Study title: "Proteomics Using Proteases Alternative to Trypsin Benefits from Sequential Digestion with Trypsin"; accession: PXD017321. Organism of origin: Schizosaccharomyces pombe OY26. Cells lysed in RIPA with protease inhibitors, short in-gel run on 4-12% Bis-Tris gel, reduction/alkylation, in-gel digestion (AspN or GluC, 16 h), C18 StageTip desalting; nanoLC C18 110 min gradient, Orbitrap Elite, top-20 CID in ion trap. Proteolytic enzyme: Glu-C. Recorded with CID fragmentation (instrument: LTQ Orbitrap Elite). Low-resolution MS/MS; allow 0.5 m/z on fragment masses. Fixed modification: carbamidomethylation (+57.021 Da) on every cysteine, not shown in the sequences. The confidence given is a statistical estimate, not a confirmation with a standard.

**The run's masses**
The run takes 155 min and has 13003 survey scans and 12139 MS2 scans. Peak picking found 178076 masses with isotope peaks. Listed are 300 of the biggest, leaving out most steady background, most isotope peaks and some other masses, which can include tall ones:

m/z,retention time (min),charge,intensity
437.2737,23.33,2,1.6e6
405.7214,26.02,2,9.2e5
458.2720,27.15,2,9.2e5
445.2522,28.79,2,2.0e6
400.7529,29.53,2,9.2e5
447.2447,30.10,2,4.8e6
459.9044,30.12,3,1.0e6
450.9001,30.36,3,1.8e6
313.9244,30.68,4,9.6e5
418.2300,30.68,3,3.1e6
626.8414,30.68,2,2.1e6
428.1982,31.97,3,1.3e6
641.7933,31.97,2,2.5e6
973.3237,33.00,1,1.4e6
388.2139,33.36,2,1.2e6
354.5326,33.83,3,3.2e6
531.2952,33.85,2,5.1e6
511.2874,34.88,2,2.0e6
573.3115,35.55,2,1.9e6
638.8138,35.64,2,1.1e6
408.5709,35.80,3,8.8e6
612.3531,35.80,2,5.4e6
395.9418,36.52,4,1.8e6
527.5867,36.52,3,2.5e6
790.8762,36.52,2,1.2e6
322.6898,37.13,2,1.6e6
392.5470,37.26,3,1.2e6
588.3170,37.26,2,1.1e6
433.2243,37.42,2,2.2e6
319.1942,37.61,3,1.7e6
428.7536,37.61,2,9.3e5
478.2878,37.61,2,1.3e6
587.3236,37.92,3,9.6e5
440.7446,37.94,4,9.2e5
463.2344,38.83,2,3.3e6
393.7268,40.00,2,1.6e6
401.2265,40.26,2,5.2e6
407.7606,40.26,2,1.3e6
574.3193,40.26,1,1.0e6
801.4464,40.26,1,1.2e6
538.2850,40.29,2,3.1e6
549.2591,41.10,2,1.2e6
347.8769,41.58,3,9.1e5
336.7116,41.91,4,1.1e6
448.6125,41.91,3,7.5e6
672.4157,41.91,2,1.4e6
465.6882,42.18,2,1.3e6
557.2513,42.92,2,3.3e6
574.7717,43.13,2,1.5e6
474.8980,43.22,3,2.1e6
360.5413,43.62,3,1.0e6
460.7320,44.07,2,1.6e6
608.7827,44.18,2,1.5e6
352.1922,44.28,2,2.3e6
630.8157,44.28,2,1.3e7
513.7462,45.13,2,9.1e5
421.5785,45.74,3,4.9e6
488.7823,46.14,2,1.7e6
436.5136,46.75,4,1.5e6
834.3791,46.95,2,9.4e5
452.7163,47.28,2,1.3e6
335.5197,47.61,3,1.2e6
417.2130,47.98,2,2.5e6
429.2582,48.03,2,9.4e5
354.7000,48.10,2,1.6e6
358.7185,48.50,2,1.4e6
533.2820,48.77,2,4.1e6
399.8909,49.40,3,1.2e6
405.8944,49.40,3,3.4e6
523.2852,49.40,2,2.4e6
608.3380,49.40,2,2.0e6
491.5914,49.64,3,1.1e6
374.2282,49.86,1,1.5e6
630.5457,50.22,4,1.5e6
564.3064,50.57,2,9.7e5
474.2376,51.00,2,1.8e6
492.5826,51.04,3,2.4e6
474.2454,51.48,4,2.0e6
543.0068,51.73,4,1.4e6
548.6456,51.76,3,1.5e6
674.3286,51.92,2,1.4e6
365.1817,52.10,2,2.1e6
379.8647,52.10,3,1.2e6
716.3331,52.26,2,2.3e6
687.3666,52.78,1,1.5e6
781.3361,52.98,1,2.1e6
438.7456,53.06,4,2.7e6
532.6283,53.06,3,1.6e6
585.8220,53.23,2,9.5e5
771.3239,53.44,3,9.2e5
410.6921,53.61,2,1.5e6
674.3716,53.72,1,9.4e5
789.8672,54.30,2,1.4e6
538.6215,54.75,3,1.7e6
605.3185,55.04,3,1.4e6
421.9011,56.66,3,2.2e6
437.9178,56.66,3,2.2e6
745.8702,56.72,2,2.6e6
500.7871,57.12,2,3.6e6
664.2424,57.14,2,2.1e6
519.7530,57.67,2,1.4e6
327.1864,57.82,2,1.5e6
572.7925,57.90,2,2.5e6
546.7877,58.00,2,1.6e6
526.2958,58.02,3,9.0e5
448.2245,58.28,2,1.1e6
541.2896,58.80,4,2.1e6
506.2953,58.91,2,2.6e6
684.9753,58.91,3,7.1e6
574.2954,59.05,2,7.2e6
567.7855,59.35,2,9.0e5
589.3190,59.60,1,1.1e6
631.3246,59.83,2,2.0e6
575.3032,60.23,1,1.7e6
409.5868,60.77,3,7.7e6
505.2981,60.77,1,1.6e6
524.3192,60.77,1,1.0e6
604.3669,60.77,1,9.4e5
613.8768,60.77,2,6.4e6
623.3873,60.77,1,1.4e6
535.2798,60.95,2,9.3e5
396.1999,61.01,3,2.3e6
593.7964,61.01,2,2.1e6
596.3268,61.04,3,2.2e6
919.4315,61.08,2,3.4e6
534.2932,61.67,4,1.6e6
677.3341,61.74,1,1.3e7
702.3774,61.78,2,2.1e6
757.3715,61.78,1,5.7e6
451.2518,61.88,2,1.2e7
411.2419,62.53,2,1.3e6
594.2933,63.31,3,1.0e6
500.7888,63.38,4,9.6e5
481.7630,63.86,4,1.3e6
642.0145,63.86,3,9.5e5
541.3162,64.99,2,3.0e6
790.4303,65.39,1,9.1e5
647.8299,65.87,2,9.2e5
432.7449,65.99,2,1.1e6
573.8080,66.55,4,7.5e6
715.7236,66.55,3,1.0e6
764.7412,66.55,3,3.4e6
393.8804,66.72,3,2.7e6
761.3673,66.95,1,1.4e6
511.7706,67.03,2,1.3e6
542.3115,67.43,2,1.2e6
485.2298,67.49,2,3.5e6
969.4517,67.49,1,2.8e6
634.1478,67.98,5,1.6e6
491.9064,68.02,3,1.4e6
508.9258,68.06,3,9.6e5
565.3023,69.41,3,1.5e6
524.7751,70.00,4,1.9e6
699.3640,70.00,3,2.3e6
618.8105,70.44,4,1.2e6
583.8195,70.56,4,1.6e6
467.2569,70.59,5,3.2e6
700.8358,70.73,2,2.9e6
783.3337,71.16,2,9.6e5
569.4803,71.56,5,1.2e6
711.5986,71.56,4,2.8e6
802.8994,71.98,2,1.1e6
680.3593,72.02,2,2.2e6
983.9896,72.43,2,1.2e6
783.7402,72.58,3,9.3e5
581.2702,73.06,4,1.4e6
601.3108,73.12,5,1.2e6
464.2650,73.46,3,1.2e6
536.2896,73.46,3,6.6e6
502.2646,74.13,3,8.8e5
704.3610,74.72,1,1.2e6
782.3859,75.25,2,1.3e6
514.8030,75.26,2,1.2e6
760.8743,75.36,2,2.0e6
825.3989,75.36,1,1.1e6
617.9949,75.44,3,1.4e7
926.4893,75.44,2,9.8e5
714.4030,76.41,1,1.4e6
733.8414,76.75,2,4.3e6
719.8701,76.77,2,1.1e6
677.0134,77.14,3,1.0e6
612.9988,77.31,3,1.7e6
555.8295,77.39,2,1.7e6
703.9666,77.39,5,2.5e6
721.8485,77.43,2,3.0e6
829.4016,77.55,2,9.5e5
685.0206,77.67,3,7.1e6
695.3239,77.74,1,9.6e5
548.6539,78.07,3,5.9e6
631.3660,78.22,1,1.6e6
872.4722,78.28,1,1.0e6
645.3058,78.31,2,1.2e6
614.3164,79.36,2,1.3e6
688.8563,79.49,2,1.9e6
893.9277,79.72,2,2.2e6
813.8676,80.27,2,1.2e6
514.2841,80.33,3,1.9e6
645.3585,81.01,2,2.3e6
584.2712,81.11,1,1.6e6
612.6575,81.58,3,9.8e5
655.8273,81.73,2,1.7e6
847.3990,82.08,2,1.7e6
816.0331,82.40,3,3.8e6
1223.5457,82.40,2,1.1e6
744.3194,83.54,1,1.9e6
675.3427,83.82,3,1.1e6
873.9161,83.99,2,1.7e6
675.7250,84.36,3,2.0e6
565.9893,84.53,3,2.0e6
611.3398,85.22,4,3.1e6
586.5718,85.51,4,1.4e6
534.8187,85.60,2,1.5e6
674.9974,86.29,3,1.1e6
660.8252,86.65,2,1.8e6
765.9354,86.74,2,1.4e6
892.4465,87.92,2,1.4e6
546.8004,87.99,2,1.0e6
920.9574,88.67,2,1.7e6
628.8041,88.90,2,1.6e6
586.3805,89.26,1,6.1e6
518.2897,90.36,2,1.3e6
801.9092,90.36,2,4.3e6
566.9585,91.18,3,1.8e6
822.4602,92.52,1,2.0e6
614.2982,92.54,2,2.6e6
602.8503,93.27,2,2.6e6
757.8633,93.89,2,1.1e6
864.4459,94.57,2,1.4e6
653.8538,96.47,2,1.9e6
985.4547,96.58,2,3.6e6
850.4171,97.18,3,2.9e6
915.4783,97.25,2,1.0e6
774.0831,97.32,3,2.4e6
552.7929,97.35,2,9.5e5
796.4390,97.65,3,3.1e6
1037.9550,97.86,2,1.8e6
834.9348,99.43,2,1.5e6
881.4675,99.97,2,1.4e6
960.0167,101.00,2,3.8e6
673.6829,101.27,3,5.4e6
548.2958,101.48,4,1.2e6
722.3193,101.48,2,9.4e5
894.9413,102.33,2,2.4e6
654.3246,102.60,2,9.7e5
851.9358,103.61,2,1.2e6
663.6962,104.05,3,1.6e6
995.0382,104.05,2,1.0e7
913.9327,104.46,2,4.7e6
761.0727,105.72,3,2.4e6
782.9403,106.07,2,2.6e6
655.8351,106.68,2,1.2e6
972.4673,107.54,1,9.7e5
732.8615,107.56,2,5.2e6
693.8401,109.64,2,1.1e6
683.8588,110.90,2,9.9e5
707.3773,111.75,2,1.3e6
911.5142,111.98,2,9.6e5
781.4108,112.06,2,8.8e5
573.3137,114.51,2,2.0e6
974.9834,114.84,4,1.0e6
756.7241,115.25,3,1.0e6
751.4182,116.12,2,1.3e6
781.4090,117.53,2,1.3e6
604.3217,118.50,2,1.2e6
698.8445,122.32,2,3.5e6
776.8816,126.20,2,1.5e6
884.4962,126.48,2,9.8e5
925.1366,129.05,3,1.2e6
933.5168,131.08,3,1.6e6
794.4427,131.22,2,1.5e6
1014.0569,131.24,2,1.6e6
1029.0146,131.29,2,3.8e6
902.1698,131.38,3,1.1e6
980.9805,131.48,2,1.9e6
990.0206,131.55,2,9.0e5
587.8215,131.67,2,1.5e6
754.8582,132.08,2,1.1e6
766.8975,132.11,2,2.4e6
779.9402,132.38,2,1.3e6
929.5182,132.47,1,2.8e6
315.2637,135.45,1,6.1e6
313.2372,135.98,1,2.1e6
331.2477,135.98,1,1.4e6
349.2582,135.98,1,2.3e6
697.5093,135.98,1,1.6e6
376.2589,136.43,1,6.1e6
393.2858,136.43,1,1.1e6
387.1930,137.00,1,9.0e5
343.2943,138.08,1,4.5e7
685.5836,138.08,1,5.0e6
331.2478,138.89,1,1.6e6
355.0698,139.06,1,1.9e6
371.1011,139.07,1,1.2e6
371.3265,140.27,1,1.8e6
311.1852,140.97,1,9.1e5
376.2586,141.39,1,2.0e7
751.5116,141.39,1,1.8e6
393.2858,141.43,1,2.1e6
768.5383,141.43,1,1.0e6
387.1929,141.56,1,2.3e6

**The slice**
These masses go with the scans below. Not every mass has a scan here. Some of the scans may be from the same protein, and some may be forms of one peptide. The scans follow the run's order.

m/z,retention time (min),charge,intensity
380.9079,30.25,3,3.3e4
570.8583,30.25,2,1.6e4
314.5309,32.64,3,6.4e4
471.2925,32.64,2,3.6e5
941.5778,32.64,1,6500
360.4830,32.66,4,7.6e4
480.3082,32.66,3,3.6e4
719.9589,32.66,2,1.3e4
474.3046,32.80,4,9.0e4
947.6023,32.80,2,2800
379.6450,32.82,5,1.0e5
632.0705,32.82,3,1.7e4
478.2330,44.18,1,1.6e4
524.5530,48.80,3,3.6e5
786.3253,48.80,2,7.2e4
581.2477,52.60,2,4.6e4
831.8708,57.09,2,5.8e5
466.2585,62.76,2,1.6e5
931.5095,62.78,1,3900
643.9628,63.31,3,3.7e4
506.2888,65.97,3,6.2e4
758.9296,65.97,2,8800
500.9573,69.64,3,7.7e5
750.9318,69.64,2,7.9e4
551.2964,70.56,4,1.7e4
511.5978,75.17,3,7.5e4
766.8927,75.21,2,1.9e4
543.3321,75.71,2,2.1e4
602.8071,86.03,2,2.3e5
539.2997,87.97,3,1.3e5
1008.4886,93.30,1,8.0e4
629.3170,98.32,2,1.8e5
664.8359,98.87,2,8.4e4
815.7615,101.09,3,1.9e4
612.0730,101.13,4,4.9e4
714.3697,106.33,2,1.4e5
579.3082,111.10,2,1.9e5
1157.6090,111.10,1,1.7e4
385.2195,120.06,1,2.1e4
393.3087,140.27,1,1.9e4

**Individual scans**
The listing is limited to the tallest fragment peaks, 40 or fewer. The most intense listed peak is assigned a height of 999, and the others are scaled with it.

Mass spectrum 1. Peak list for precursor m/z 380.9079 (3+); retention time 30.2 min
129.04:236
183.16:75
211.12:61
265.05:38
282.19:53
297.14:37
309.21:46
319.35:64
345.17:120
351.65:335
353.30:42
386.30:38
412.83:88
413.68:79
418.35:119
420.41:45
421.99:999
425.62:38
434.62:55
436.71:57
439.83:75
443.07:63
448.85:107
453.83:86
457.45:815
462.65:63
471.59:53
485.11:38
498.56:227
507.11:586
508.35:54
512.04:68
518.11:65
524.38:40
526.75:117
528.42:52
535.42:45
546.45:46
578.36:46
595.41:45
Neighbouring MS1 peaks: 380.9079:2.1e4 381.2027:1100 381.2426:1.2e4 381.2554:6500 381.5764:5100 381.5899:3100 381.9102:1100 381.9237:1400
Match: KVAPGAAKVTKA (confidence 99%)
Source protein: Elongation factor 1-alpha-A (tef101, P0CT53) (or a close relative)
Identified fragments: 211.12 -> b2-NH3+ | 309.21 -> y6++ | 345.17 -> y7++ | 351.65 -> b11+++ | 412.83 -> y9-H2O++ | 418.35 -> y4+ | 421.99 -> y9++ | 457.45 -> y10++ | 507.11 -> y11++ | 524.38 -> b6+ | 526.75 -> b11++ | 546.45 -> y5+ | 595.41 -> b7+

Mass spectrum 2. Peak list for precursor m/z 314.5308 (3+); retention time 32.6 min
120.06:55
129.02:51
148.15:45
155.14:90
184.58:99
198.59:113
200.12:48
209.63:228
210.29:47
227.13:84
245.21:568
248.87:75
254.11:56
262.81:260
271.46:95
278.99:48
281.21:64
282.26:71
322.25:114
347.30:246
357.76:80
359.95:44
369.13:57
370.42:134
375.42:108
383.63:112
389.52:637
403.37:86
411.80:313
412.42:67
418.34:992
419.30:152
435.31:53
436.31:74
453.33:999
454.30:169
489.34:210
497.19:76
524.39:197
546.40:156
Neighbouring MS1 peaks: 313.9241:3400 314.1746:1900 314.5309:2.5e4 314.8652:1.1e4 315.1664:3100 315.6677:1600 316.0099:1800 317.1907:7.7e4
Against scan 1, this peptide measures about 199.13 Da lighter. The peaks in common include that scan's b6+. Shifted by that mass, divided by the ion's charge: scan 1's y5+ to 347.30 (y3+ here), y7++ to 245.21 (y5++ here), y9++ to 322.25 (y7++ here), y10++ to 357.76 (y8++ here).
Match: KVAPGAAKVT (confidence 99%)
Source protein: Elongation factor 1-alpha-A (tef101, P0CT53) (or a close relative)
Identified fragments: 120.06 -> y1+ | 227.13 -> b5++ | 245.21 -> y5++ | 262.81 -> b6++ | 281.21 -> b3-H2O+ | 282.26 -> b3-NH3+ | 322.25 -> y7++ | 347.30 -> y3+ | 357.76 -> y8++ | 411.80 -> b9++ | 418.34 -> y4+ | 419.30 -> y4+ iso1 | 435.31 -> b5-H2O+ | 436.31 -> b5-NH3+ | 453.33 -> b5+ | 454.30 -> b5+ iso1 | 489.34 -> y5+ | 524.39 -> b6+ | 546.40 -> y6+

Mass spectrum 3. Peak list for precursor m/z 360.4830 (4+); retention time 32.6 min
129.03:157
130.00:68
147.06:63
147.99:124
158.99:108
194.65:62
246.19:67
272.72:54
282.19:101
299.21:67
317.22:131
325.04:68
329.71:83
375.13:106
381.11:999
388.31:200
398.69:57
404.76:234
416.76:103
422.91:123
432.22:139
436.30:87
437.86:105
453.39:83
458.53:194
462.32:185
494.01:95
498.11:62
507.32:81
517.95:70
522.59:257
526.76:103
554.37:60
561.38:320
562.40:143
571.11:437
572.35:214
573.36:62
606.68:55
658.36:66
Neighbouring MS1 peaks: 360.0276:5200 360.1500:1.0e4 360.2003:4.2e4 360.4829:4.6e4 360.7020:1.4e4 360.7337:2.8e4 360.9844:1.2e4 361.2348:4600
Compared with scan 1, the neutral mass is about 298.20 Da heavier. The peaks in common include that scan's b11++. Moved by the same mass, divided by the ion's charge: scan 1's y6++ to 458.53 (y9++ here), y7++ to 494.01 (y10++ here), y9++ to 571.11 (y12++ here), y10++ to 606.68 (y13++ here).
Match: KVAPGAAKVTKAAVK (confidence 99%)
Source protein: Elongation factor 1-alpha-A (tef101, P0CT53) (or a close relative)
Identified fragments: 147.06 -> y1+ | 194.65 -> y4++ | 246.19 -> y2+ | 282.19 -> b3-NH3+ or y8+++ | 317.22 -> y3+ | 329.71 -> y10+++ | 375.13 -> b12+++ or y12-H2O+++ | 381.11 -> y12+++ | 388.31 -> y4+ | 404.76 -> y13+++ | 422.91 -> y8++ | 436.30 -> b5-NH3+ | 437.86 -> y14+++ | 453.39 -> b5+ | 458.53 -> y9++ | 462.32 -> b10++ | 494.01 -> y10++ | 507.32 -> b6-NH3+ | 522.59 -> y11++ | 526.76 -> b11++ | 571.11 -> y12++ | 606.68 -> y13++

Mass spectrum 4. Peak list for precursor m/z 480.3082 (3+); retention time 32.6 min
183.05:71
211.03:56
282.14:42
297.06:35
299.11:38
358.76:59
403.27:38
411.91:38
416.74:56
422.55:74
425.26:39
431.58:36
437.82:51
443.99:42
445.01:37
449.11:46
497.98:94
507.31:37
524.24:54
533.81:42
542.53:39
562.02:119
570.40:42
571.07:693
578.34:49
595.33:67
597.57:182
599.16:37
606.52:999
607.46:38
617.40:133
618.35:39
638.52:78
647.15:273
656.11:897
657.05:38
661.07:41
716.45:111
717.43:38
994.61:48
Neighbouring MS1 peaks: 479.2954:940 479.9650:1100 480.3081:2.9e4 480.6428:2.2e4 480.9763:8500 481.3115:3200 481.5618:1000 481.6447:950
Relative to scan 1, this peptide measures about 298.20 Da heavier. The peaks in common include scan 1's b6+ and b7+. Moved by the same mass, divided by the ion's charge: scan 1's y4+ to 716.45 (y7+ here), y9++ to 571.07 (y12++ here), y10++ to 606.52 (y13++ here), y11++ to 656.11 (y14++ here).
Match: KVAPGAAKVTKAAVK (confidence 99%)
Source protein: Elongation factor 1-alpha-A (tef101, P0CT53) (or a close relative)
Identified fragments: 211.03 -> b2-NH3+ | 358.76 -> y7++ | 411.91 -> b9++ | 507.31 -> b6-NH3+ | 524.24 -> b6+ | 562.02 -> b12++ or y12-H2O++ | 571.07 -> y12++ | 578.34 -> b7-NH3+ | 595.33 -> b7+ | 597.57 -> b13++ or y13-H2O++ | 606.52 -> y13++ | 617.40 -> y6+ | 618.35 -> y6+ iso1 | 647.15 -> b14++ or y14-H2O++ | 656.11 -> y14++ | 716.45 -> y7+ | 717.43 -> y7+ iso1

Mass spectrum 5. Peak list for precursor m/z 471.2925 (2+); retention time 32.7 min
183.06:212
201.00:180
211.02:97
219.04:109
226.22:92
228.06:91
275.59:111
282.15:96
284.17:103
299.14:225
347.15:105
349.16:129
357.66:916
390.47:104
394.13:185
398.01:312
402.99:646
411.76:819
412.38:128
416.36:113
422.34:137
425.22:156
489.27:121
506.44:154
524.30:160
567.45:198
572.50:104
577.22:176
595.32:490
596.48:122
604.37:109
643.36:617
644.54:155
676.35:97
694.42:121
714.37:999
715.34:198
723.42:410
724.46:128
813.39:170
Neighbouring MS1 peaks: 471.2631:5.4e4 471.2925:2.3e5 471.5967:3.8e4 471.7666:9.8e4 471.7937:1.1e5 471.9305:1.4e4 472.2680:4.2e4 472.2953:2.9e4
The same neutral mass as scan 2, in a different charge state and at about the same time. Shared peaks include scan 2's b6+, b9++, y3+, y5+ and y8++.
Match: KVAPGAAKVT (confidence 99%)
Source protein: Elongation factor 1-alpha-A (tef101, P0CT53) (or a close relative)
Identified fragments: 211.02 -> b2-NH3+ | 219.04 -> y2+ | 228.06 -> b2+ | 282.15 -> b3-NH3+ | 299.14 -> b3+ | 347.15 -> y3+ | 357.66 -> y8++ | 411.76 -> b9++ | 425.22 -> a5+ | 489.27 -> y5+ | 524.30 -> b6+ | 577.22 -> b7-H2O+ | 595.32 -> b7+ | 596.48 -> b7+ iso1 | 643.36 -> y7+ | 644.54 -> y7+ iso1 | 714.37 -> y8+ | 715.34 -> y8+ iso1 | 723.42 -> b8+ | 724.46 -> b8+ iso1 | 813.39 -> y9+

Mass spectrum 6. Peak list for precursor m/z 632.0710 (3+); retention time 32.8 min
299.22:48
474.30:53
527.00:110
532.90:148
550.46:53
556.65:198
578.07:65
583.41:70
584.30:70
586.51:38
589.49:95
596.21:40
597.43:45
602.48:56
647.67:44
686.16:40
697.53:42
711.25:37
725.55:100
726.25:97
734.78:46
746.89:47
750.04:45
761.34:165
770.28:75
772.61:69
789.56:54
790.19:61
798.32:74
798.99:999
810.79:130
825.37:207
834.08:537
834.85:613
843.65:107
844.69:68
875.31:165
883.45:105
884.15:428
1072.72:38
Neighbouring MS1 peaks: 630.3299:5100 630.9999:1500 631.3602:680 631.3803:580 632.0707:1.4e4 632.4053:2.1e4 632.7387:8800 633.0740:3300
Compared with scan 3, the neutral mass is about 455.29 Da heavier. Moved by the same mass, divided by the ion's charge: that scan's y1+ to 602.48 (y6+ here), y3+ to 772.61 (y8+ here), y4+ to 843.65 (y9+ here), y9++ to 686.16 (y14++ here), y11++ to 750.04 (y16++ here).
Match: KVAPGAAKVTKAAVKAGAKK (confidence 99%)
Source protein: Elongation factor 1-alpha-A (tef101, P0CT53) (or a close relative)
Identified fragments: 299.22 -> b3+ | 474.30 -> y5+ | 532.90 -> y17+++ | 556.65 -> y18+++ | 586.51 -> y12++ | 597.43 -> b13++ | 602.48 -> y6+ | 686.16 -> y14++ | 711.25 -> b15++ | 746.89 -> b16++ | 750.04 -> y16++ | 772.61 -> y8+ | 798.99 -> y17++ | 810.79 -> b18++ | 834.08 -> y18++ | 843.65 -> y9+ | 844.69 -> y9+ iso1 | 883.45 -> y19++ | 1072.72 -> y11+

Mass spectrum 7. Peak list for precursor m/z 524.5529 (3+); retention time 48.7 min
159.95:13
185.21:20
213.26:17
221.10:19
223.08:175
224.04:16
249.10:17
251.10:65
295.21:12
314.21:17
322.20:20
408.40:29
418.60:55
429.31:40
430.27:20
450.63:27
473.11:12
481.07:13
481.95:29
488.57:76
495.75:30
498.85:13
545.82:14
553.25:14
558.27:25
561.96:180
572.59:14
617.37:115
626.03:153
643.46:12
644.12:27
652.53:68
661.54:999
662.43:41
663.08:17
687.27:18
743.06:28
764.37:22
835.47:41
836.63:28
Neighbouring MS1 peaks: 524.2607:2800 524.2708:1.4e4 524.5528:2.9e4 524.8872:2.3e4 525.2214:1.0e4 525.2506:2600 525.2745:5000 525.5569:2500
Match: SYAQFCKEEDASH (confidence 99%)
Source protein: Putative glycine cleavage system H protein, mitochondrial (gcv3, Q9HDV9)
Identified fragments: 223.08 -> a2+ | 251.10 -> b2+ | 322.20 -> b3+ | 408.40 -> y7++ | 429.31 -> y4+ | 488.57 -> y8++ | 495.75 -> y12+++ | 558.27 -> y5+ | 561.96 -> y9++ | 626.03 -> y10++ | 661.54 -> y11++ | 743.06 -> y12++

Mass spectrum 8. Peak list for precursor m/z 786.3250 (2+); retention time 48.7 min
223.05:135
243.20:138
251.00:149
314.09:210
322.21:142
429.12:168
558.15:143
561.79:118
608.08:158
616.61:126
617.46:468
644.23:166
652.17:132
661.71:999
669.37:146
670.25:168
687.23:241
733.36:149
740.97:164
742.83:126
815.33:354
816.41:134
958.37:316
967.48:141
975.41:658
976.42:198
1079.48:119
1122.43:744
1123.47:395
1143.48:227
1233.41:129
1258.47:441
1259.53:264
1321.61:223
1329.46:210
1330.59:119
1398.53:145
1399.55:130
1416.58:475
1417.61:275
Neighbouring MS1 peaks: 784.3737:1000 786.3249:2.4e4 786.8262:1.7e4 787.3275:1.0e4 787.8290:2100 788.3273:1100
Same neutral mass as scan 7, in a different charge state and at about the same time. The peaks in common include scan 7's b2+, b3+, y4+, y5+, y9++, y11++ and y12++.
Match: SYAQFCKEEDASH (confidence 99%)
Source protein: Putative glycine cleavage system H protein, mitochondrial (gcv3, Q9HDV9)
Identified fragments: 223.05 -> a2+ | 243.20 -> y2+ | 251.00 -> b2+ | 314.09 -> y3+ | 322.21 -> b3+ | 429.12 -> y4+ | 558.15 -> y5+ | 561.79 -> y9++ | 661.71 -> y11++ | 687.23 -> y6+ | 742.83 -> y12++ | 815.33 -> y7+ | 816.41 -> y7+ iso1 | 958.37 -> y8-NH3+ | 975.41 -> y8+ | 976.42 -> y8+ iso1 | 1122.43 -> y9+ | 1123.47 -> y9+ iso1 | 1143.48 -> b9+ | 1233.41 -> y10-NH3+ | 1258.47 -> b10+ | 1259.53 -> b10+ iso1 | 1321.61 -> y11+ | 1329.46 -> b11+ | 1330.59 -> b11+ iso1 | 1398.53 -> b12-H2O+ | 1416.58 -> b12+ | 1417.61 -> b12+ iso1

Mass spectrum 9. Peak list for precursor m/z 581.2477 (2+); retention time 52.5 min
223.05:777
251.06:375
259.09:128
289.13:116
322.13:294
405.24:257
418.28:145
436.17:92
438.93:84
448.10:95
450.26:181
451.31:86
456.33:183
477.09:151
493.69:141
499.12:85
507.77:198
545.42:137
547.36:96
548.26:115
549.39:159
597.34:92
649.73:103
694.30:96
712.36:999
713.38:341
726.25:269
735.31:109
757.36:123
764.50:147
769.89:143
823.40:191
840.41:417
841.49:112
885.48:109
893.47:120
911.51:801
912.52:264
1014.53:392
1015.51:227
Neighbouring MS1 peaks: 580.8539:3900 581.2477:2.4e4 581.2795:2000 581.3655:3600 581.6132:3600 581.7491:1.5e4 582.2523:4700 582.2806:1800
Relative to scan 8, the neutral mass is about 410.15 Da lighter. Shared peaks include that scan's b2+ and b3+. Moved by the same mass, divided by the ion's charge: that scan's y7+ to 405.24 (y3+ here), y9+ to 712.36 (y5+ here), y11+ to 911.51 (y7+ here), y11++ to 456.33 (y7++ here).
Match: SYAQFCKEE (confidence 99%)
Source protein: Putative glycine cleavage system H protein, mitochondrial (gcv3, Q9HDV9)
Identified fragments: 223.05 -> a2+ | 251.06 -> b2+ | 322.13 -> b3+ | 405.24 -> y3+ | 450.26 -> b4+ | 456.33 -> y7++ | 507.77 -> b8++ | 548.26 -> y4-NH3+ | 597.34 -> b5+ | 694.30 -> y5-H2O+ | 712.36 -> y5+ | 713.38 -> y5+ iso1 | 757.36 -> b6+ | 823.40 -> y6-NH3+ | 840.41 -> y6+ | 841.49 -> y6+ iso1 | 885.48 -> b7+ | 893.47 -> y7-H2O+ | 911.51 -> y7+ | 912.52 -> y7+ iso1 | 1014.53 -> b8+ | 1015.51 -> b8+ iso1

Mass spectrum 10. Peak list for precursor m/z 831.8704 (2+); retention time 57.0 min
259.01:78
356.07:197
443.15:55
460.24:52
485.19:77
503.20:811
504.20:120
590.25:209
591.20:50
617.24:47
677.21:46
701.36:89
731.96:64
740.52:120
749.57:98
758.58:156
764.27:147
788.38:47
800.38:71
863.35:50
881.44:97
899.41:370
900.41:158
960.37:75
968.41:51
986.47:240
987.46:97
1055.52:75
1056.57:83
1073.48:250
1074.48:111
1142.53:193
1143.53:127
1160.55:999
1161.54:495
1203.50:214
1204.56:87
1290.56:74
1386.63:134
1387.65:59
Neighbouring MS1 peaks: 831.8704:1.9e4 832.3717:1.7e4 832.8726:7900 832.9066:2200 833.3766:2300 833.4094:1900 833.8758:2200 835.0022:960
Match: SLGDSPDKVSSSPEEE (confidence 99%)
Source protein: Putative glycine cleavage system H protein, mitochondrial (gcv3, Q9HDV9)
Identified fragments: 259.01 -> y2-H2O+ | 443.15 -> b5-NH3+ | 460.24 -> b5+ | 485.19 -> y4-H2O+ | 503.20 -> y4+ | 504.20 -> y4+ iso1 | 590.25 -> y5+ | 591.20 -> y5+ iso1 | 677.21 -> y6+ | 731.96 -> y14++ | 758.58 -> b15++ | 764.27 -> y7+ | 788.38 -> y15++ | 800.38 -> b8+ | 863.35 -> y8+ | 881.44 -> b9-H2O+ | 899.41 -> b9+ | 900.41 -> b9+ iso1 | 968.41 -> b10-H2O+ | 986.47 -> b10+ | 987.46 -> b10+ iso1 | 1055.52 -> b11-H2O+ | 1056.57 -> b11-NH3+ | 1073.48 -> b11+ | 1074.48 -> b11+ iso1 | 1142.53 -> b12-H2O+ | 1160.55 -> b12+ | 1161.54 -> b12+ iso1 | 1203.50 -> y11+ | 1204.56 -> y11+ iso1 | 1290.56 -> y12+ | 1386.63 -> b14+

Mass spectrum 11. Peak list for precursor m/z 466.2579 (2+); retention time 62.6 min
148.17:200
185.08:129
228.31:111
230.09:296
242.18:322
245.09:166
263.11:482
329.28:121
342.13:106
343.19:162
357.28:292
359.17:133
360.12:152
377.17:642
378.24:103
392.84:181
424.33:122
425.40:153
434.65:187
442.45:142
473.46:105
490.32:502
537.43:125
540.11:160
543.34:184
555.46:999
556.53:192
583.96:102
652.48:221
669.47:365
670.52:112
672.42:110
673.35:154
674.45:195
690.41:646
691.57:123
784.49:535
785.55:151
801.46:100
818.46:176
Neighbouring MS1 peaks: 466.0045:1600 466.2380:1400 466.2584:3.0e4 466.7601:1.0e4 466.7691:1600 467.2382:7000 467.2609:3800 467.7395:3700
Match: LKSLLNDE (confidence 99%)
Source protein: Putative glycine cleavage system H protein, mitochondrial (gcv3, Q9HDV9)
Identified fragments: 148.17 -> y1+ | 242.18 -> b2+ | 245.09 -> y2-H2O+ | 263.11 -> y2+ | 329.28 -> b3+ | 359.17 -> y3-H2O+ | 360.12 -> y3-NH3+ | 377.17 -> y3+ | 378.24 -> y3+ iso1 | 424.33 -> b4-H2O+ | 425.40 -> b4-NH3+ | 442.45 -> b4+ | 490.32 -> y4+ | 537.43 -> b5-H2O+ | 555.46 -> b5+ | 556.53 -> b5+ iso1 | 652.48 -> b6-NH3+ | 669.47 -> b6+ | 670.52 -> b6+ iso1 | 673.35 -> y6-NH3+ | 690.41 -> y6+ | 691.57 -> y6+ iso1 | 784.49 -> b7+ | 785.55 -> b7+ iso1 | 801.46 -> y7-NH3+ | 818.46 -> y7+

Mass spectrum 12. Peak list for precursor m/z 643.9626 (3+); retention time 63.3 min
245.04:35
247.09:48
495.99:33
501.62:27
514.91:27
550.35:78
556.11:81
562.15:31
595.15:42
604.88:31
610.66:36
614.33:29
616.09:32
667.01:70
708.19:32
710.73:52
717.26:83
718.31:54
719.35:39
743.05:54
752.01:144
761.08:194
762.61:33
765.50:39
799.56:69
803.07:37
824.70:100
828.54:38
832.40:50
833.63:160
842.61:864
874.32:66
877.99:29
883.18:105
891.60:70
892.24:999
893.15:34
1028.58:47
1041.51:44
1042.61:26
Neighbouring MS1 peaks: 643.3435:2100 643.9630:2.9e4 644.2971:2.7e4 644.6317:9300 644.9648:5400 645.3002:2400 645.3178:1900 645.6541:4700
Match: MQLKTDDKDDAASTYVE (confidence 98%)
Source protein: Probable vesicular-fusion protein sec17 homolog (sec17, Q9P4X4)
Identified fragments: 247.09 -> y2+ | 556.11 -> b15-H2O+++ | 667.01 -> b12++ | 717.26 -> b6+ | 752.01 -> b14-H2O++ | 761.08 -> b14++ | 832.40 -> b7+ | 833.63 -> b15-H2O++ | 842.61 -> b15++ | 883.18 -> b16-H2O++ | 892.24 -> b16++

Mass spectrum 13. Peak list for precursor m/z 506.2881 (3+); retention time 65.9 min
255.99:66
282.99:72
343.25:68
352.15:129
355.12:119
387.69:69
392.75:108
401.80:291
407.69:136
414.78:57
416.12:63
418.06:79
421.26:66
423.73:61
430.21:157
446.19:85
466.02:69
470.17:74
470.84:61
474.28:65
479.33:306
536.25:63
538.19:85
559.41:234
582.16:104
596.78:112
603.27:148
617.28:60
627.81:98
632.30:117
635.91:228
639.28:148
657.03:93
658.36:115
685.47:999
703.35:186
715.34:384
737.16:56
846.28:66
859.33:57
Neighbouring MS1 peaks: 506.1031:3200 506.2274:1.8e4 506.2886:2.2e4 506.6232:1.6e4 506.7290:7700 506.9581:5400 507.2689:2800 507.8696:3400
Match: M(ox)RQTVAVGVIKAVE (confidence 99%)
Source protein: Elongation factor 1-alpha-A (tef101, P0CT53) (or a close relative)
Identified fragments: 352.15 -> b6++ | 392.75 -> b7-H2O++ | 401.80 -> b7++ | 407.69 -> y8++ | 421.26 -> b8-H2O++ | 430.21 -> b8++ | 446.19 -> y4+ | 470.84 -> b9-H2O++ | 536.25 -> b10++ | 559.41 -> y5+ | 632.30 -> b5+ | 635.91 -> b12++ | 658.36 -> y6+ | 685.47 -> y13++ or b13++ | 703.35 -> b6+ | 715.34 -> y7+ | 859.33 -> b8+

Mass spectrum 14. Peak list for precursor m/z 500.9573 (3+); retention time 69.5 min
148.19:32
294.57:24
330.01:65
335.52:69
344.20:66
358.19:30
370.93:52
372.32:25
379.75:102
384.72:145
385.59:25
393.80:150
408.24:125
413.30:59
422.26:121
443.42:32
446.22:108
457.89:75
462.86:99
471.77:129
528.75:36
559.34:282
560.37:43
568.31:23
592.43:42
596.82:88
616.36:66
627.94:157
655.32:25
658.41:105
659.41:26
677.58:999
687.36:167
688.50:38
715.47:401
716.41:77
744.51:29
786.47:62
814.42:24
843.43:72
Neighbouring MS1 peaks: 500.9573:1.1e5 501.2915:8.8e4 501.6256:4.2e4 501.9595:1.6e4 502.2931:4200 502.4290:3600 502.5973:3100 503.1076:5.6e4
Against scan 13, the neutral mass is about 15.99 Da lighter. The peaks in common include that scan's y4+, y5+, y6+ and y7+. Moved by the same mass, divided by the ion's charge: that scan's b5+ to 616.36, b6+ to 687.36, b6++ to 344.20, b7++ to 393.80, b8+ to 843.43.
Match: MRQTVAVGVIKAVE (confidence 99%)
Source protein: Elongation factor 1-alpha-A (tef101, P0CT53) (or a close relative)
Identified fragments: 148.19 -> y1+ | 344.20 -> b6++ | 358.19 -> y7++ | 384.72 -> b7-H2O++ | 393.80 -> b7++ | 408.24 -> y8++ | 422.26 -> b8++ | 443.42 -> y9++ | 446.22 -> y4+ | 462.86 -> b9-H2O++ | 471.77 -> b9++ | 559.34 -> y5+ | 560.37 -> y5+ iso1 | 592.43 -> b11++ | 616.36 -> b5+ | 627.94 -> b12++ | 658.41 -> y6+ | 677.58 -> b13++ | 687.36 -> b6+ | 688.50 -> b6+ iso1 | 715.47 -> y7+ | 716.41 -> y7+ iso1 | 786.47 -> b7+ | 814.42 -> y8+ | 843.43 -> b8+

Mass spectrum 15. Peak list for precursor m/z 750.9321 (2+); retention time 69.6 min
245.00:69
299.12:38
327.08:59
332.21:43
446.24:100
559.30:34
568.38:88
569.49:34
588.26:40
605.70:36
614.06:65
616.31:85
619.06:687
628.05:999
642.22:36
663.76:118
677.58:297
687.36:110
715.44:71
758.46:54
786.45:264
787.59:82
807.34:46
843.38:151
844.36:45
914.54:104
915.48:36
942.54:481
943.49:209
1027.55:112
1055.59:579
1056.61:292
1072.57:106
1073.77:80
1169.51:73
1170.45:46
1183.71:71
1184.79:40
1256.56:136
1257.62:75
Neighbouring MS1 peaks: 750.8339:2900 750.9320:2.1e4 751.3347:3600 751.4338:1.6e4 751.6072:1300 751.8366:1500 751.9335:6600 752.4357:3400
The same neutral mass as scan 14, at another charge and at about the same time. Shared peaks include scan 14's b6+, b7+, b8+, b12++, b13++, y4+, y5+ and y7+.
Match: MRQTVAVGVIKAVE (confidence 99%)
Source protein: Elongation factor 1-alpha-A (tef101, P0CT53) (or a close relative)
Identified fragments: 446.24 -> y4+ | 559.30 -> y5+ | 588.26 -> a5+ | 616.31 -> b5+ | 619.06 -> b12-H2O++ | 628.05 -> b12++ | 677.58 -> b13++ | 687.36 -> b6+ | 715.44 -> y7+ | 758.46 -> a7+ | 786.45 -> b7+ | 787.59 -> b7+ iso1 | 843.38 -> b8+ | 844.36 -> b8+ iso1 | 914.54 -> a9+ | 942.54 -> b9+ | 943.49 -> b9+ iso1 | 1027.55 -> a10+ | 1055.59 -> b10+ | 1056.61 -> b10+ iso1 | 1183.71 -> b11+ | 1184.79 -> b11+ iso1

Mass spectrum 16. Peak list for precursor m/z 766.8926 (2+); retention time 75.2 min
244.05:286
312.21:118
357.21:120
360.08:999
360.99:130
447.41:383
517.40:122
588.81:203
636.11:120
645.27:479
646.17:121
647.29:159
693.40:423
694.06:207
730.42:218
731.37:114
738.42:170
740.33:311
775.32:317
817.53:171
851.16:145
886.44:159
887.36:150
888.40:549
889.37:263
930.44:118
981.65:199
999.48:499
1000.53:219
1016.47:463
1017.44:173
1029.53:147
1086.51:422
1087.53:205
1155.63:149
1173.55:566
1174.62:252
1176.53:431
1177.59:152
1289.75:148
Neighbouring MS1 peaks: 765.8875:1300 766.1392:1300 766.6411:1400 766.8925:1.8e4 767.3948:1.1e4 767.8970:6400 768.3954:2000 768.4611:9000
Match: GWICKIKLSSPDE (confidence 99%)
Source protein: Putative glycine cleavage system H protein, mitochondrial (gcv3, Q9HDV9)
Identified fragments: 244.05 -> b2+ | 357.21 -> b3+ | 360.08 -> y3+ | 360.99 -> y3+ iso1 | 588.81 -> y10++ | 645.27 -> b5+ | 646.17 -> b5+ iso1 | 647.29 -> y6+ | 693.40 -> b12++ | 738.42 -> y12++ | 740.33 -> b6-H2O+ | 775.32 -> y7+ | 886.44 -> b7+ | 888.40 -> y8+ | 889.37 -> y8+ iso1 | 999.48 -> b8+ | 1000.53 -> b8+ iso1 | 1016.47 -> y9+ | 1017.44 -> y9+ iso1 | 1086.51 -> b9+ | 1087.53 -> b9+ iso1 | 1155.63 -> b10-H2O+ | 1173.55 -> b10+ | 1174.62 -> b10+ iso1 | 1176.53 -> y10+ | 1177.59 -> y10+ iso1 | 1289.75 -> y11+

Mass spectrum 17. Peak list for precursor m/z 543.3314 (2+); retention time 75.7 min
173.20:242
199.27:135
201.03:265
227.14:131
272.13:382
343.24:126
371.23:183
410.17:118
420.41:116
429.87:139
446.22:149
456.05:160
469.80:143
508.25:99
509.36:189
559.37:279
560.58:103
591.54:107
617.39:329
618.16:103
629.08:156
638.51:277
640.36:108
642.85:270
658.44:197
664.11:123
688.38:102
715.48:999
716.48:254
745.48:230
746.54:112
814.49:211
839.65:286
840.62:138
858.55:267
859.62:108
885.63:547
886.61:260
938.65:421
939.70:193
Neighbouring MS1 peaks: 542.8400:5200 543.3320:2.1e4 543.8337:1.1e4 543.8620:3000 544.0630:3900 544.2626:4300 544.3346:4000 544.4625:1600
Relative to scan 15, the neutral mass is about 415.20 Da lighter. The peaks in common include scan 15's y4+, y5+ and y7+. Moved by the same mass, divided by the ion's charge: that scan's b5+ to 201.03 (b2+ here), b6+ to 272.13 (b3+ here), b7+ to 371.23 (b4+ here), b10+ to 640.36 (b7+ here), b12++ to 420.41 (b9++ here).
Match: TVAVGVIKAVE (confidence 99%)
Source protein: Elongation factor 1-alpha-A (tef101, P0CT53) (or a close relative)
Identified fragments: 173.20 -> a2+ | 201.03 -> b2+ | 272.13 -> b3+ | 343.24 -> a4+ | 371.23 -> b4+ | 410.17 -> b5-H2O+ | 420.41 -> b9++ | 446.22 -> y4+ | 509.36 -> b6-H2O+ | 559.37 -> y5+ | 640.36 -> b7+ | 658.44 -> y6+ | 715.48 -> y7+ | 716.48 -> y7+ iso1 | 814.49 -> y8+ | 839.65 -> b9+ | 840.62 -> b9+ iso1 | 885.63 -> y9+ | 886.61 -> y9+ iso1 | 938.65 -> b10+ | 939.70 -> b10+ iso1

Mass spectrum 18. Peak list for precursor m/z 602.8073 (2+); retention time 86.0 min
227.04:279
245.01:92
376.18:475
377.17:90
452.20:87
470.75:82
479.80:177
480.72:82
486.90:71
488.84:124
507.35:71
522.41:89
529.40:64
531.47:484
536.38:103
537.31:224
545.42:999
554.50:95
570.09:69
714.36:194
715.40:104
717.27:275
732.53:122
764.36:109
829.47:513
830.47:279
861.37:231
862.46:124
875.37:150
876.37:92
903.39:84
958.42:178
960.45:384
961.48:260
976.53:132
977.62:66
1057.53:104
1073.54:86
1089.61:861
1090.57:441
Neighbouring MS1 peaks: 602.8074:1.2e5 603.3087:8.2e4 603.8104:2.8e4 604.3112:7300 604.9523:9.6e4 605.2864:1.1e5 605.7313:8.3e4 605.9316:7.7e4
Match: TTVSVGDGIGAVE (confidence 95%)
Source protein: Putative glycine cleavage system H protein, mitochondrial (gcv3, Q9HDV9)
Identified fragments: 545.42 -> y6+ | 717.27 -> y8+ or b8+ | 903.39 -> y10+ | 958.42 -> b11+ | 1057.53 -> b12+

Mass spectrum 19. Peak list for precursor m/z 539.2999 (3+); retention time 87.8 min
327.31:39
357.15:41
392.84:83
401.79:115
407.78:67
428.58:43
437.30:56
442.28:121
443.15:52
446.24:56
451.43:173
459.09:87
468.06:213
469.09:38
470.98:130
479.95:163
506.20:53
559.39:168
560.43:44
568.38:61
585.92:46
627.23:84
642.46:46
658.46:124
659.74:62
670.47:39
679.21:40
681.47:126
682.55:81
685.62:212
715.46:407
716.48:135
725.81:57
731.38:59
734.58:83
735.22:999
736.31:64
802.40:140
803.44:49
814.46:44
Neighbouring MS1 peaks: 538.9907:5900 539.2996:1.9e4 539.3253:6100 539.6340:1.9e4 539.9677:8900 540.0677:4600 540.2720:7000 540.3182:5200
Compared with scan 14, this peptide measures about 115.03 Da heavier. The peaks in common include scan 14's y4+, y5+, y6+, y7+, y8+ and y8++. Moved by the same mass, divided by the ion's charge: scan 14's b5+ to 731.38 (b6+ here), b6+ to 802.40 (b7+ here), b6++ to 401.79 (b7++ here), b7++ to 451.43 (b8++ here), b8++ to 479.95 (b9++ here).
Match: DMRQTVAVGVIKAVE (confidence 99%)
Source protein: Elongation factor 1-alpha-A (tef101, P0CT53) (or a close relative)
Identified fragments: 392.84 -> b7-H2O++ | 401.79 -> b7++ | 407.78 -> y8++ | 442.28 -> b8-H2O++ | 446.24 -> y4+ | 451.43 -> b8++ | 470.98 -> b9-H2O++ | 479.95 -> b9++ | 559.39 -> y5+ | 560.43 -> y5+ iso1 | 585.92 -> b11++ | 658.46 -> y6+ | 685.62 -> y13++ or b13++ | 715.46 -> y7+ | 716.48 -> y7+ iso1 | 731.38 -> b6+ | 735.22 -> b14++ | 802.40 -> b7+ | 803.44 -> b7+ iso1 | 814.46 -> y8+

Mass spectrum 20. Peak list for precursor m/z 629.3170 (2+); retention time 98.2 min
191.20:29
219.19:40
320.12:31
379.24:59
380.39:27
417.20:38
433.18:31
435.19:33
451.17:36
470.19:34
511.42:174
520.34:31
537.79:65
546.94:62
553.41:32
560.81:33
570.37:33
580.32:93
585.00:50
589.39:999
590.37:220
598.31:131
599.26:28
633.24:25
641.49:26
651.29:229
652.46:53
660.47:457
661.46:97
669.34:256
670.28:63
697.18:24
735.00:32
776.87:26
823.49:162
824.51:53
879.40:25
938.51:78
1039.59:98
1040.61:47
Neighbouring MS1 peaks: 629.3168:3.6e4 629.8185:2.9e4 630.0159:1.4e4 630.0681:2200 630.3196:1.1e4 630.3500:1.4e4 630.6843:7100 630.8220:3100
Match: AFTDYAPLGRF (confidence 99%)
Source protein: Elongation factor 1-alpha-A (tef101, P0CT53) (or a close relative)
Identified fragments: 191.20 -> a2+ | 219.19 -> b2+ | 320.12 -> b3+ | 379.24 -> y3+ | 417.20 -> b4-H2O+ | 435.19 -> b4+ | 511.42 -> y9-H2O++ | 520.34 -> y9++ | 570.37 -> a5+ | 580.32 -> b5-H2O+ | 589.39 -> y5+ | 590.37 -> y5+ iso1 | 598.31 -> b5+ | 599.26 -> b5+ iso1 | 651.29 -> b6-H2O+ | 652.46 -> b6-H2O+ iso1 | 660.47 -> y6+ | 661.46 -> y6+ iso1 | 669.34 -> b6+ | 670.28 -> b6+ iso1 | 823.49 -> y7+ | 824.51 -> y7+ iso1 | 879.40 -> b8+ | 938.51 -> y8+ | 1039.59 -> y9+ | 1040.61 -> y9+ iso1

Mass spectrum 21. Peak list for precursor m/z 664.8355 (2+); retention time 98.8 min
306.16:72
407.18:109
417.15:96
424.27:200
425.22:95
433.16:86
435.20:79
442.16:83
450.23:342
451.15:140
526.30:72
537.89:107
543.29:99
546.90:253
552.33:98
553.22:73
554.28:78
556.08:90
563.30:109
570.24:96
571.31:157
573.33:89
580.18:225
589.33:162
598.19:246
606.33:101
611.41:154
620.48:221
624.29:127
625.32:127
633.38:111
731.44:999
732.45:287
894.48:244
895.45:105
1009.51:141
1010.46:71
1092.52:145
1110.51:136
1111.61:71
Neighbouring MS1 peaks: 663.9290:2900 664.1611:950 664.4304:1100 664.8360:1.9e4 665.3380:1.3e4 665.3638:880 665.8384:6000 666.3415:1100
Relative to scan 20, this peptide measures about 71.04 Da heavier. Shared peaks include that scan's b4+ and b5+. Moved by the same mass: that scan's y3+ to 450.23 (y4+ here), y6+ to 731.44 (y7+ here), y7+ to 894.48 (y8+ here), y8+ to 1009.51 (y9+ here), y9+ to 1110.51 (y10+ here).
Match: AFTDYAPLGRFA (confidence 98%)
Source protein: Elongation factor 1-alpha-A (tef101, P0CT53) (or a close relative)
Identified fragments: 407.18 -> a4+ | 417.15 -> b4-H2O+ | 433.16 -> y4-NH3+ | 435.20 -> b4+ | 450.23 -> y4+ | 451.15 -> y4+ iso1 | 546.90 -> b10++ or y10-H2O++ | 563.30 -> y5+ | 570.24 -> a5+ | 580.18 -> b5-H2O+ | 598.19 -> b5+ | 620.48 -> b11++ or y11-H2O++ | 731.44 -> y7+ | 732.45 -> y7+ iso1 | 894.48 -> y8+ | 895.45 -> y8+ iso1 | 1009.51 -> y9+ | 1010.46 -> y9+ iso1 | 1092.52 -> b10+ | 1110.51 -> y10+ | 1111.61 -> y10+ iso1

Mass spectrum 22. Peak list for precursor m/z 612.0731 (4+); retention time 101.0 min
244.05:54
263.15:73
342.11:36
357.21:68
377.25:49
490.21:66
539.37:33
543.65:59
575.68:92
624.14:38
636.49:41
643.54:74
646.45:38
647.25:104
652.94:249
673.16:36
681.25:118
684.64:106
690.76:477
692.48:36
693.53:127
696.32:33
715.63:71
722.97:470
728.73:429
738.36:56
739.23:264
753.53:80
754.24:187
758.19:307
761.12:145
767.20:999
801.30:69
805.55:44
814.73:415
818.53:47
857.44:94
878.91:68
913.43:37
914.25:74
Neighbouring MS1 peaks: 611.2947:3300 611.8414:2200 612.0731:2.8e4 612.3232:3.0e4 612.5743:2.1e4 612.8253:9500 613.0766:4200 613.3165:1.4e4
Compared with scan 16, this peptide measures about 912.49 Da heavier. Shared peaks include that scan's b2+, b3+ and b12++.
Match: GWICKIKLSSPDELKSLLNDE (confidence 99%)
Source protein: Putative glycine cleavage system H protein, mitochondrial (gcv3, Q9HDV9)
Identified fragments: 244.05 -> b2+ | 263.15 -> y2+ | 357.21 -> b3+ | 377.25 -> y3+ | 490.21 -> y4+ | 652.94 -> b17+++ | 690.76 -> b18+++ | 693.53 -> b12++ | 728.73 -> b19+++ | 758.19 -> b13++ | 767.20 -> b20+++ | 805.55 -> b14-H2O++ | 814.73 -> b14++ | 818.53 -> y7+

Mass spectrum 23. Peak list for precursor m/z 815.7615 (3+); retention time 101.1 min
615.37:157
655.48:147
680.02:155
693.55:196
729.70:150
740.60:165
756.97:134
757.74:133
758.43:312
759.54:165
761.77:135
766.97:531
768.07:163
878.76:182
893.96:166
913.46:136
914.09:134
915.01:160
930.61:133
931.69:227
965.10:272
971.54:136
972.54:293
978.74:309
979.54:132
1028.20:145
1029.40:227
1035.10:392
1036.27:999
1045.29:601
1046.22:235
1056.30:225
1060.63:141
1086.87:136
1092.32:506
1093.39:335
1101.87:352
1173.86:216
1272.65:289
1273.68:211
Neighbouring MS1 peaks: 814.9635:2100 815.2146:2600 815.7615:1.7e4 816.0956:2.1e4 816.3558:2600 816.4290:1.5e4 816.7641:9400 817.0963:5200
Compared with scan 16, the neutral mass is about 912.49 Da heavier. Shared peaks include that scan's b9+, b10+ and b12++. Shifted by that mass, divided by the ion's charge: scan 16's y3+ to 1272.65 (y11+ here), y10++ to 1045.29 (y18++ here).
Match: GWICKIKLSSPDELKSLLNDE (confidence 99%)
Source protein: Putative glycine cleavage system H protein, mitochondrial (gcv3, Q9HDV9)
Identified fragments: 615.37 -> b16+++ | 693.55 -> b12++ | 766.97 -> b20+++ | 878.76 -> b15++ | 931.69 -> y8+ | 965.10 -> y17++ | 978.74 -> b17++ | 1035.10 -> b18++ | 1045.29 -> y18++ | 1060.63 -> y9+ | 1086.87 -> b9+ | 1092.32 -> b19++ | 1101.87 -> y19++ | 1173.86 -> b10+ | 1272.65 -> y11+ | 1273.68 -> y11+ iso1

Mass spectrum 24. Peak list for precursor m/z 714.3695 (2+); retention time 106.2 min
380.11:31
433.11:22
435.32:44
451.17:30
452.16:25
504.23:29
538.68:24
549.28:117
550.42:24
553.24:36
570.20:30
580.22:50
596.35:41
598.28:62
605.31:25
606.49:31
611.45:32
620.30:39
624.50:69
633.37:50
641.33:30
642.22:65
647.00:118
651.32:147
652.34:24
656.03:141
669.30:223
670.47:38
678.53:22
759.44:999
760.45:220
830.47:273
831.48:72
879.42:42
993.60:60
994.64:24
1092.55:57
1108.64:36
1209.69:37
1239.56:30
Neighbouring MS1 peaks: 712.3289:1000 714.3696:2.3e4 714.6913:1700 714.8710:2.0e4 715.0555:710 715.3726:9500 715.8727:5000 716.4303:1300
Relative to scan 21, the neutral mass is about 99.07 Da heavier. Shared peaks include that scan's b4+, b5+ and b10+. Moved by the same mass: scan 21's y4+ to 549.28 (y5+ here), y7+ to 830.47 (y8+ here), y8+ to 993.60 (y9+ here), y9+ to 1108.64 (y10+ here), y10+ to 1209.69 (y11+ here).
Match: AFTDYAPLGRFAV (confidence 99%)
Source protein: Elongation factor 1-alpha-A (tef101, P0CT53) (or a close relative)
Identified fragments: 435.32 -> b4+ | 549.28 -> y5+ | 550.42 -> y5+ iso1 | 570.20 -> a5+ | 580.22 -> b5-H2O+ | 598.28 -> b5+ | 605.31 -> y11++ | 641.33 -> a6+ | 647.00 -> b12-H2O++ | 651.32 -> b6-H2O+ | 652.34 -> b6-H2O+ iso1 | 656.03 -> b12++ | 669.30 -> b6+ | 670.47 -> b6+ iso1 | 759.44 -> y7+ | 760.45 -> y7+ iso1 | 830.47 -> y8+ | 831.48 -> y8+ iso1 | 879.42 -> b8+ | 993.60 -> y9+ | 994.64 -> y9+ iso1 | 1092.55 -> b10+ | 1108.64 -> y10+ | 1209.69 -> y11+ | 1239.56 -> b11+

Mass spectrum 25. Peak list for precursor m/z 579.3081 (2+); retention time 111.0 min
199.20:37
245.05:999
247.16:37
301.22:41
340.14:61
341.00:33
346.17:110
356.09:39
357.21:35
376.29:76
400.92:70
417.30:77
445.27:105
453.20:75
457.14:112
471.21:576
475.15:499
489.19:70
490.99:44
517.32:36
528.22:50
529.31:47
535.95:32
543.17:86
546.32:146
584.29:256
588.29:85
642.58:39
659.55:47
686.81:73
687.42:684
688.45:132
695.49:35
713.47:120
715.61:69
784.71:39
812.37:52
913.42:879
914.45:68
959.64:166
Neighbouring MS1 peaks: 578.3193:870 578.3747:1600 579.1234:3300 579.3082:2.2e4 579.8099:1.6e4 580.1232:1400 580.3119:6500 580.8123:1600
Match: VVFVELPEPE (confidence 99%)
Source protein: Putative glycine cleavage system H protein, mitochondrial (gcv3, Q9HDV9)
Identified fragments: 199.20 -> b2+ | 245.05 -> y2+ | 346.17 -> b3+ | 356.09 -> y3-H2O+ | 417.30 -> a4+ | 445.27 -> b4+ | 453.20 -> y4-H2O+ | 471.21 -> y4+ | 546.32 -> a5+ | 584.29 -> y5+ | 687.42 -> b6+ | 688.45 -> b6+ iso1 | 713.47 -> y6+ | 812.37 -> y7+ | 913.42 -> b8+ | 914.45 -> b8+ iso1 | 959.64 -> y8+

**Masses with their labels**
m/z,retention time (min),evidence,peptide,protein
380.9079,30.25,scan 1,KVAPGAAKVTKA,tef101 (or a close relative)
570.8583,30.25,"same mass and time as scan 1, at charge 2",KVAPGAAKVTKA,tef101 (or a close relative)
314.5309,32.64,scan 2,KVAPGAAKVT,tef101 (or a close relative)
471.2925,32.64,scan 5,KVAPGAAKVT,tef101 (or a close relative)
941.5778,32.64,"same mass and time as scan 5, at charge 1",KVAPGAAKVT,tef101 (or a close relative)
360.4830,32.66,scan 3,KVAPGAAKVTKAAVK,tef101 (or a close relative)
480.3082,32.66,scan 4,KVAPGAAKVTKAAVK,tef101 (or a close relative)
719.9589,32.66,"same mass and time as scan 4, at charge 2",KVAPGAAKVTKAAVK,tef101 (or a close relative)
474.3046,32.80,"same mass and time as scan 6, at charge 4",KVAPGAAKVTKAAVKAGAKK,tef101 (or a close relative)
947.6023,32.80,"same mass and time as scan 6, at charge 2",KVAPGAAKVTKAAVKAGAKK,tef101 (or a close relative)
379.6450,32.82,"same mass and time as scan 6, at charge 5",KVAPGAAKVTKAAVKAGAKK,tef101 (or a close relative)
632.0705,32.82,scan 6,KVAPGAAKVTKAAVKAGAKK,tef101 (or a close relative)
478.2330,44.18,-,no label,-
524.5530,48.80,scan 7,SYAQFCKEEDASH,gcv3
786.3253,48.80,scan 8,SYAQFCKEEDASH,gcv3
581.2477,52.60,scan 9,SYAQFCKEE,gcv3
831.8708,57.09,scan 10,SLGDSPDKVSSSPEEE,gcv3
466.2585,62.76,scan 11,LKSLLNDE,gcv3
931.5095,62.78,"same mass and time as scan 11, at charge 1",LKSLLNDE,gcv3
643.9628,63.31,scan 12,MQLKTDDKDDAASTYVE,sec17
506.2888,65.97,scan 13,M(ox)RQTVAVGVIKAVE,tef101 (or a close relative)
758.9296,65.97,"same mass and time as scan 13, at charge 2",M(ox)RQTVAVGVIKAVE,tef101 (or a close relative)
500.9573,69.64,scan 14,MRQTVAVGVIKAVE,tef101 (or a close relative)
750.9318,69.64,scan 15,MRQTVAVGVIKAVE,tef101 (or a close relative)
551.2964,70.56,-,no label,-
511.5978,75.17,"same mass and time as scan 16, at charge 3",GWICKIKLSSPDE,gcv3
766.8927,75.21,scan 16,GWICKIKLSSPDE,gcv3
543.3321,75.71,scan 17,TVAVGVIKAVE,tef101 (or a close relative)
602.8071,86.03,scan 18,TTVSVGDGIGAVE,gcv3
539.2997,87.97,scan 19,DMRQTVAVGVIKAVE,tef101 (or a close relative)
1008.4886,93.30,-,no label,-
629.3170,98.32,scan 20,AFTDYAPLGRF,tef101 (or a close relative)
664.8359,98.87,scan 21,AFTDYAPLGRFA,tef101 (or a close relative)
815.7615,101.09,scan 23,GWICKIKLSSPDELKSLLNDE,gcv3
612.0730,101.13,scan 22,GWICKIKLSSPDELKSLLNDE,gcv3
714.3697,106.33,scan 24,AFTDYAPLGRFAV,tef101 (or a close relative)
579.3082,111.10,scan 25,VVFVELPEPE,gcv3
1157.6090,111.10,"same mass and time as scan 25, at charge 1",VVFVELPEPE,gcv3
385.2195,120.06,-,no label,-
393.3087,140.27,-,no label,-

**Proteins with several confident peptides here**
- Scans 1, 2, 3, 4, 5, 6, 13, 14, 15, 17, 19, 20, 21 and 24: 10 peptides of Elongation factor 1-alpha-A (tef101, P0CT53). These scans cover residues 412-424 and 426-460 of its 460 residues. Each could also come from a close relative.
- Scans 7, 8, 9, 10, 11, 16, 18, 22, 23 and 25: 8 peptides of Putative glycine cleavage system H protein, mitochondrial (gcv3, Q9HDV9). These scans cover residues 76-98 and 120-169 of its 169 residues.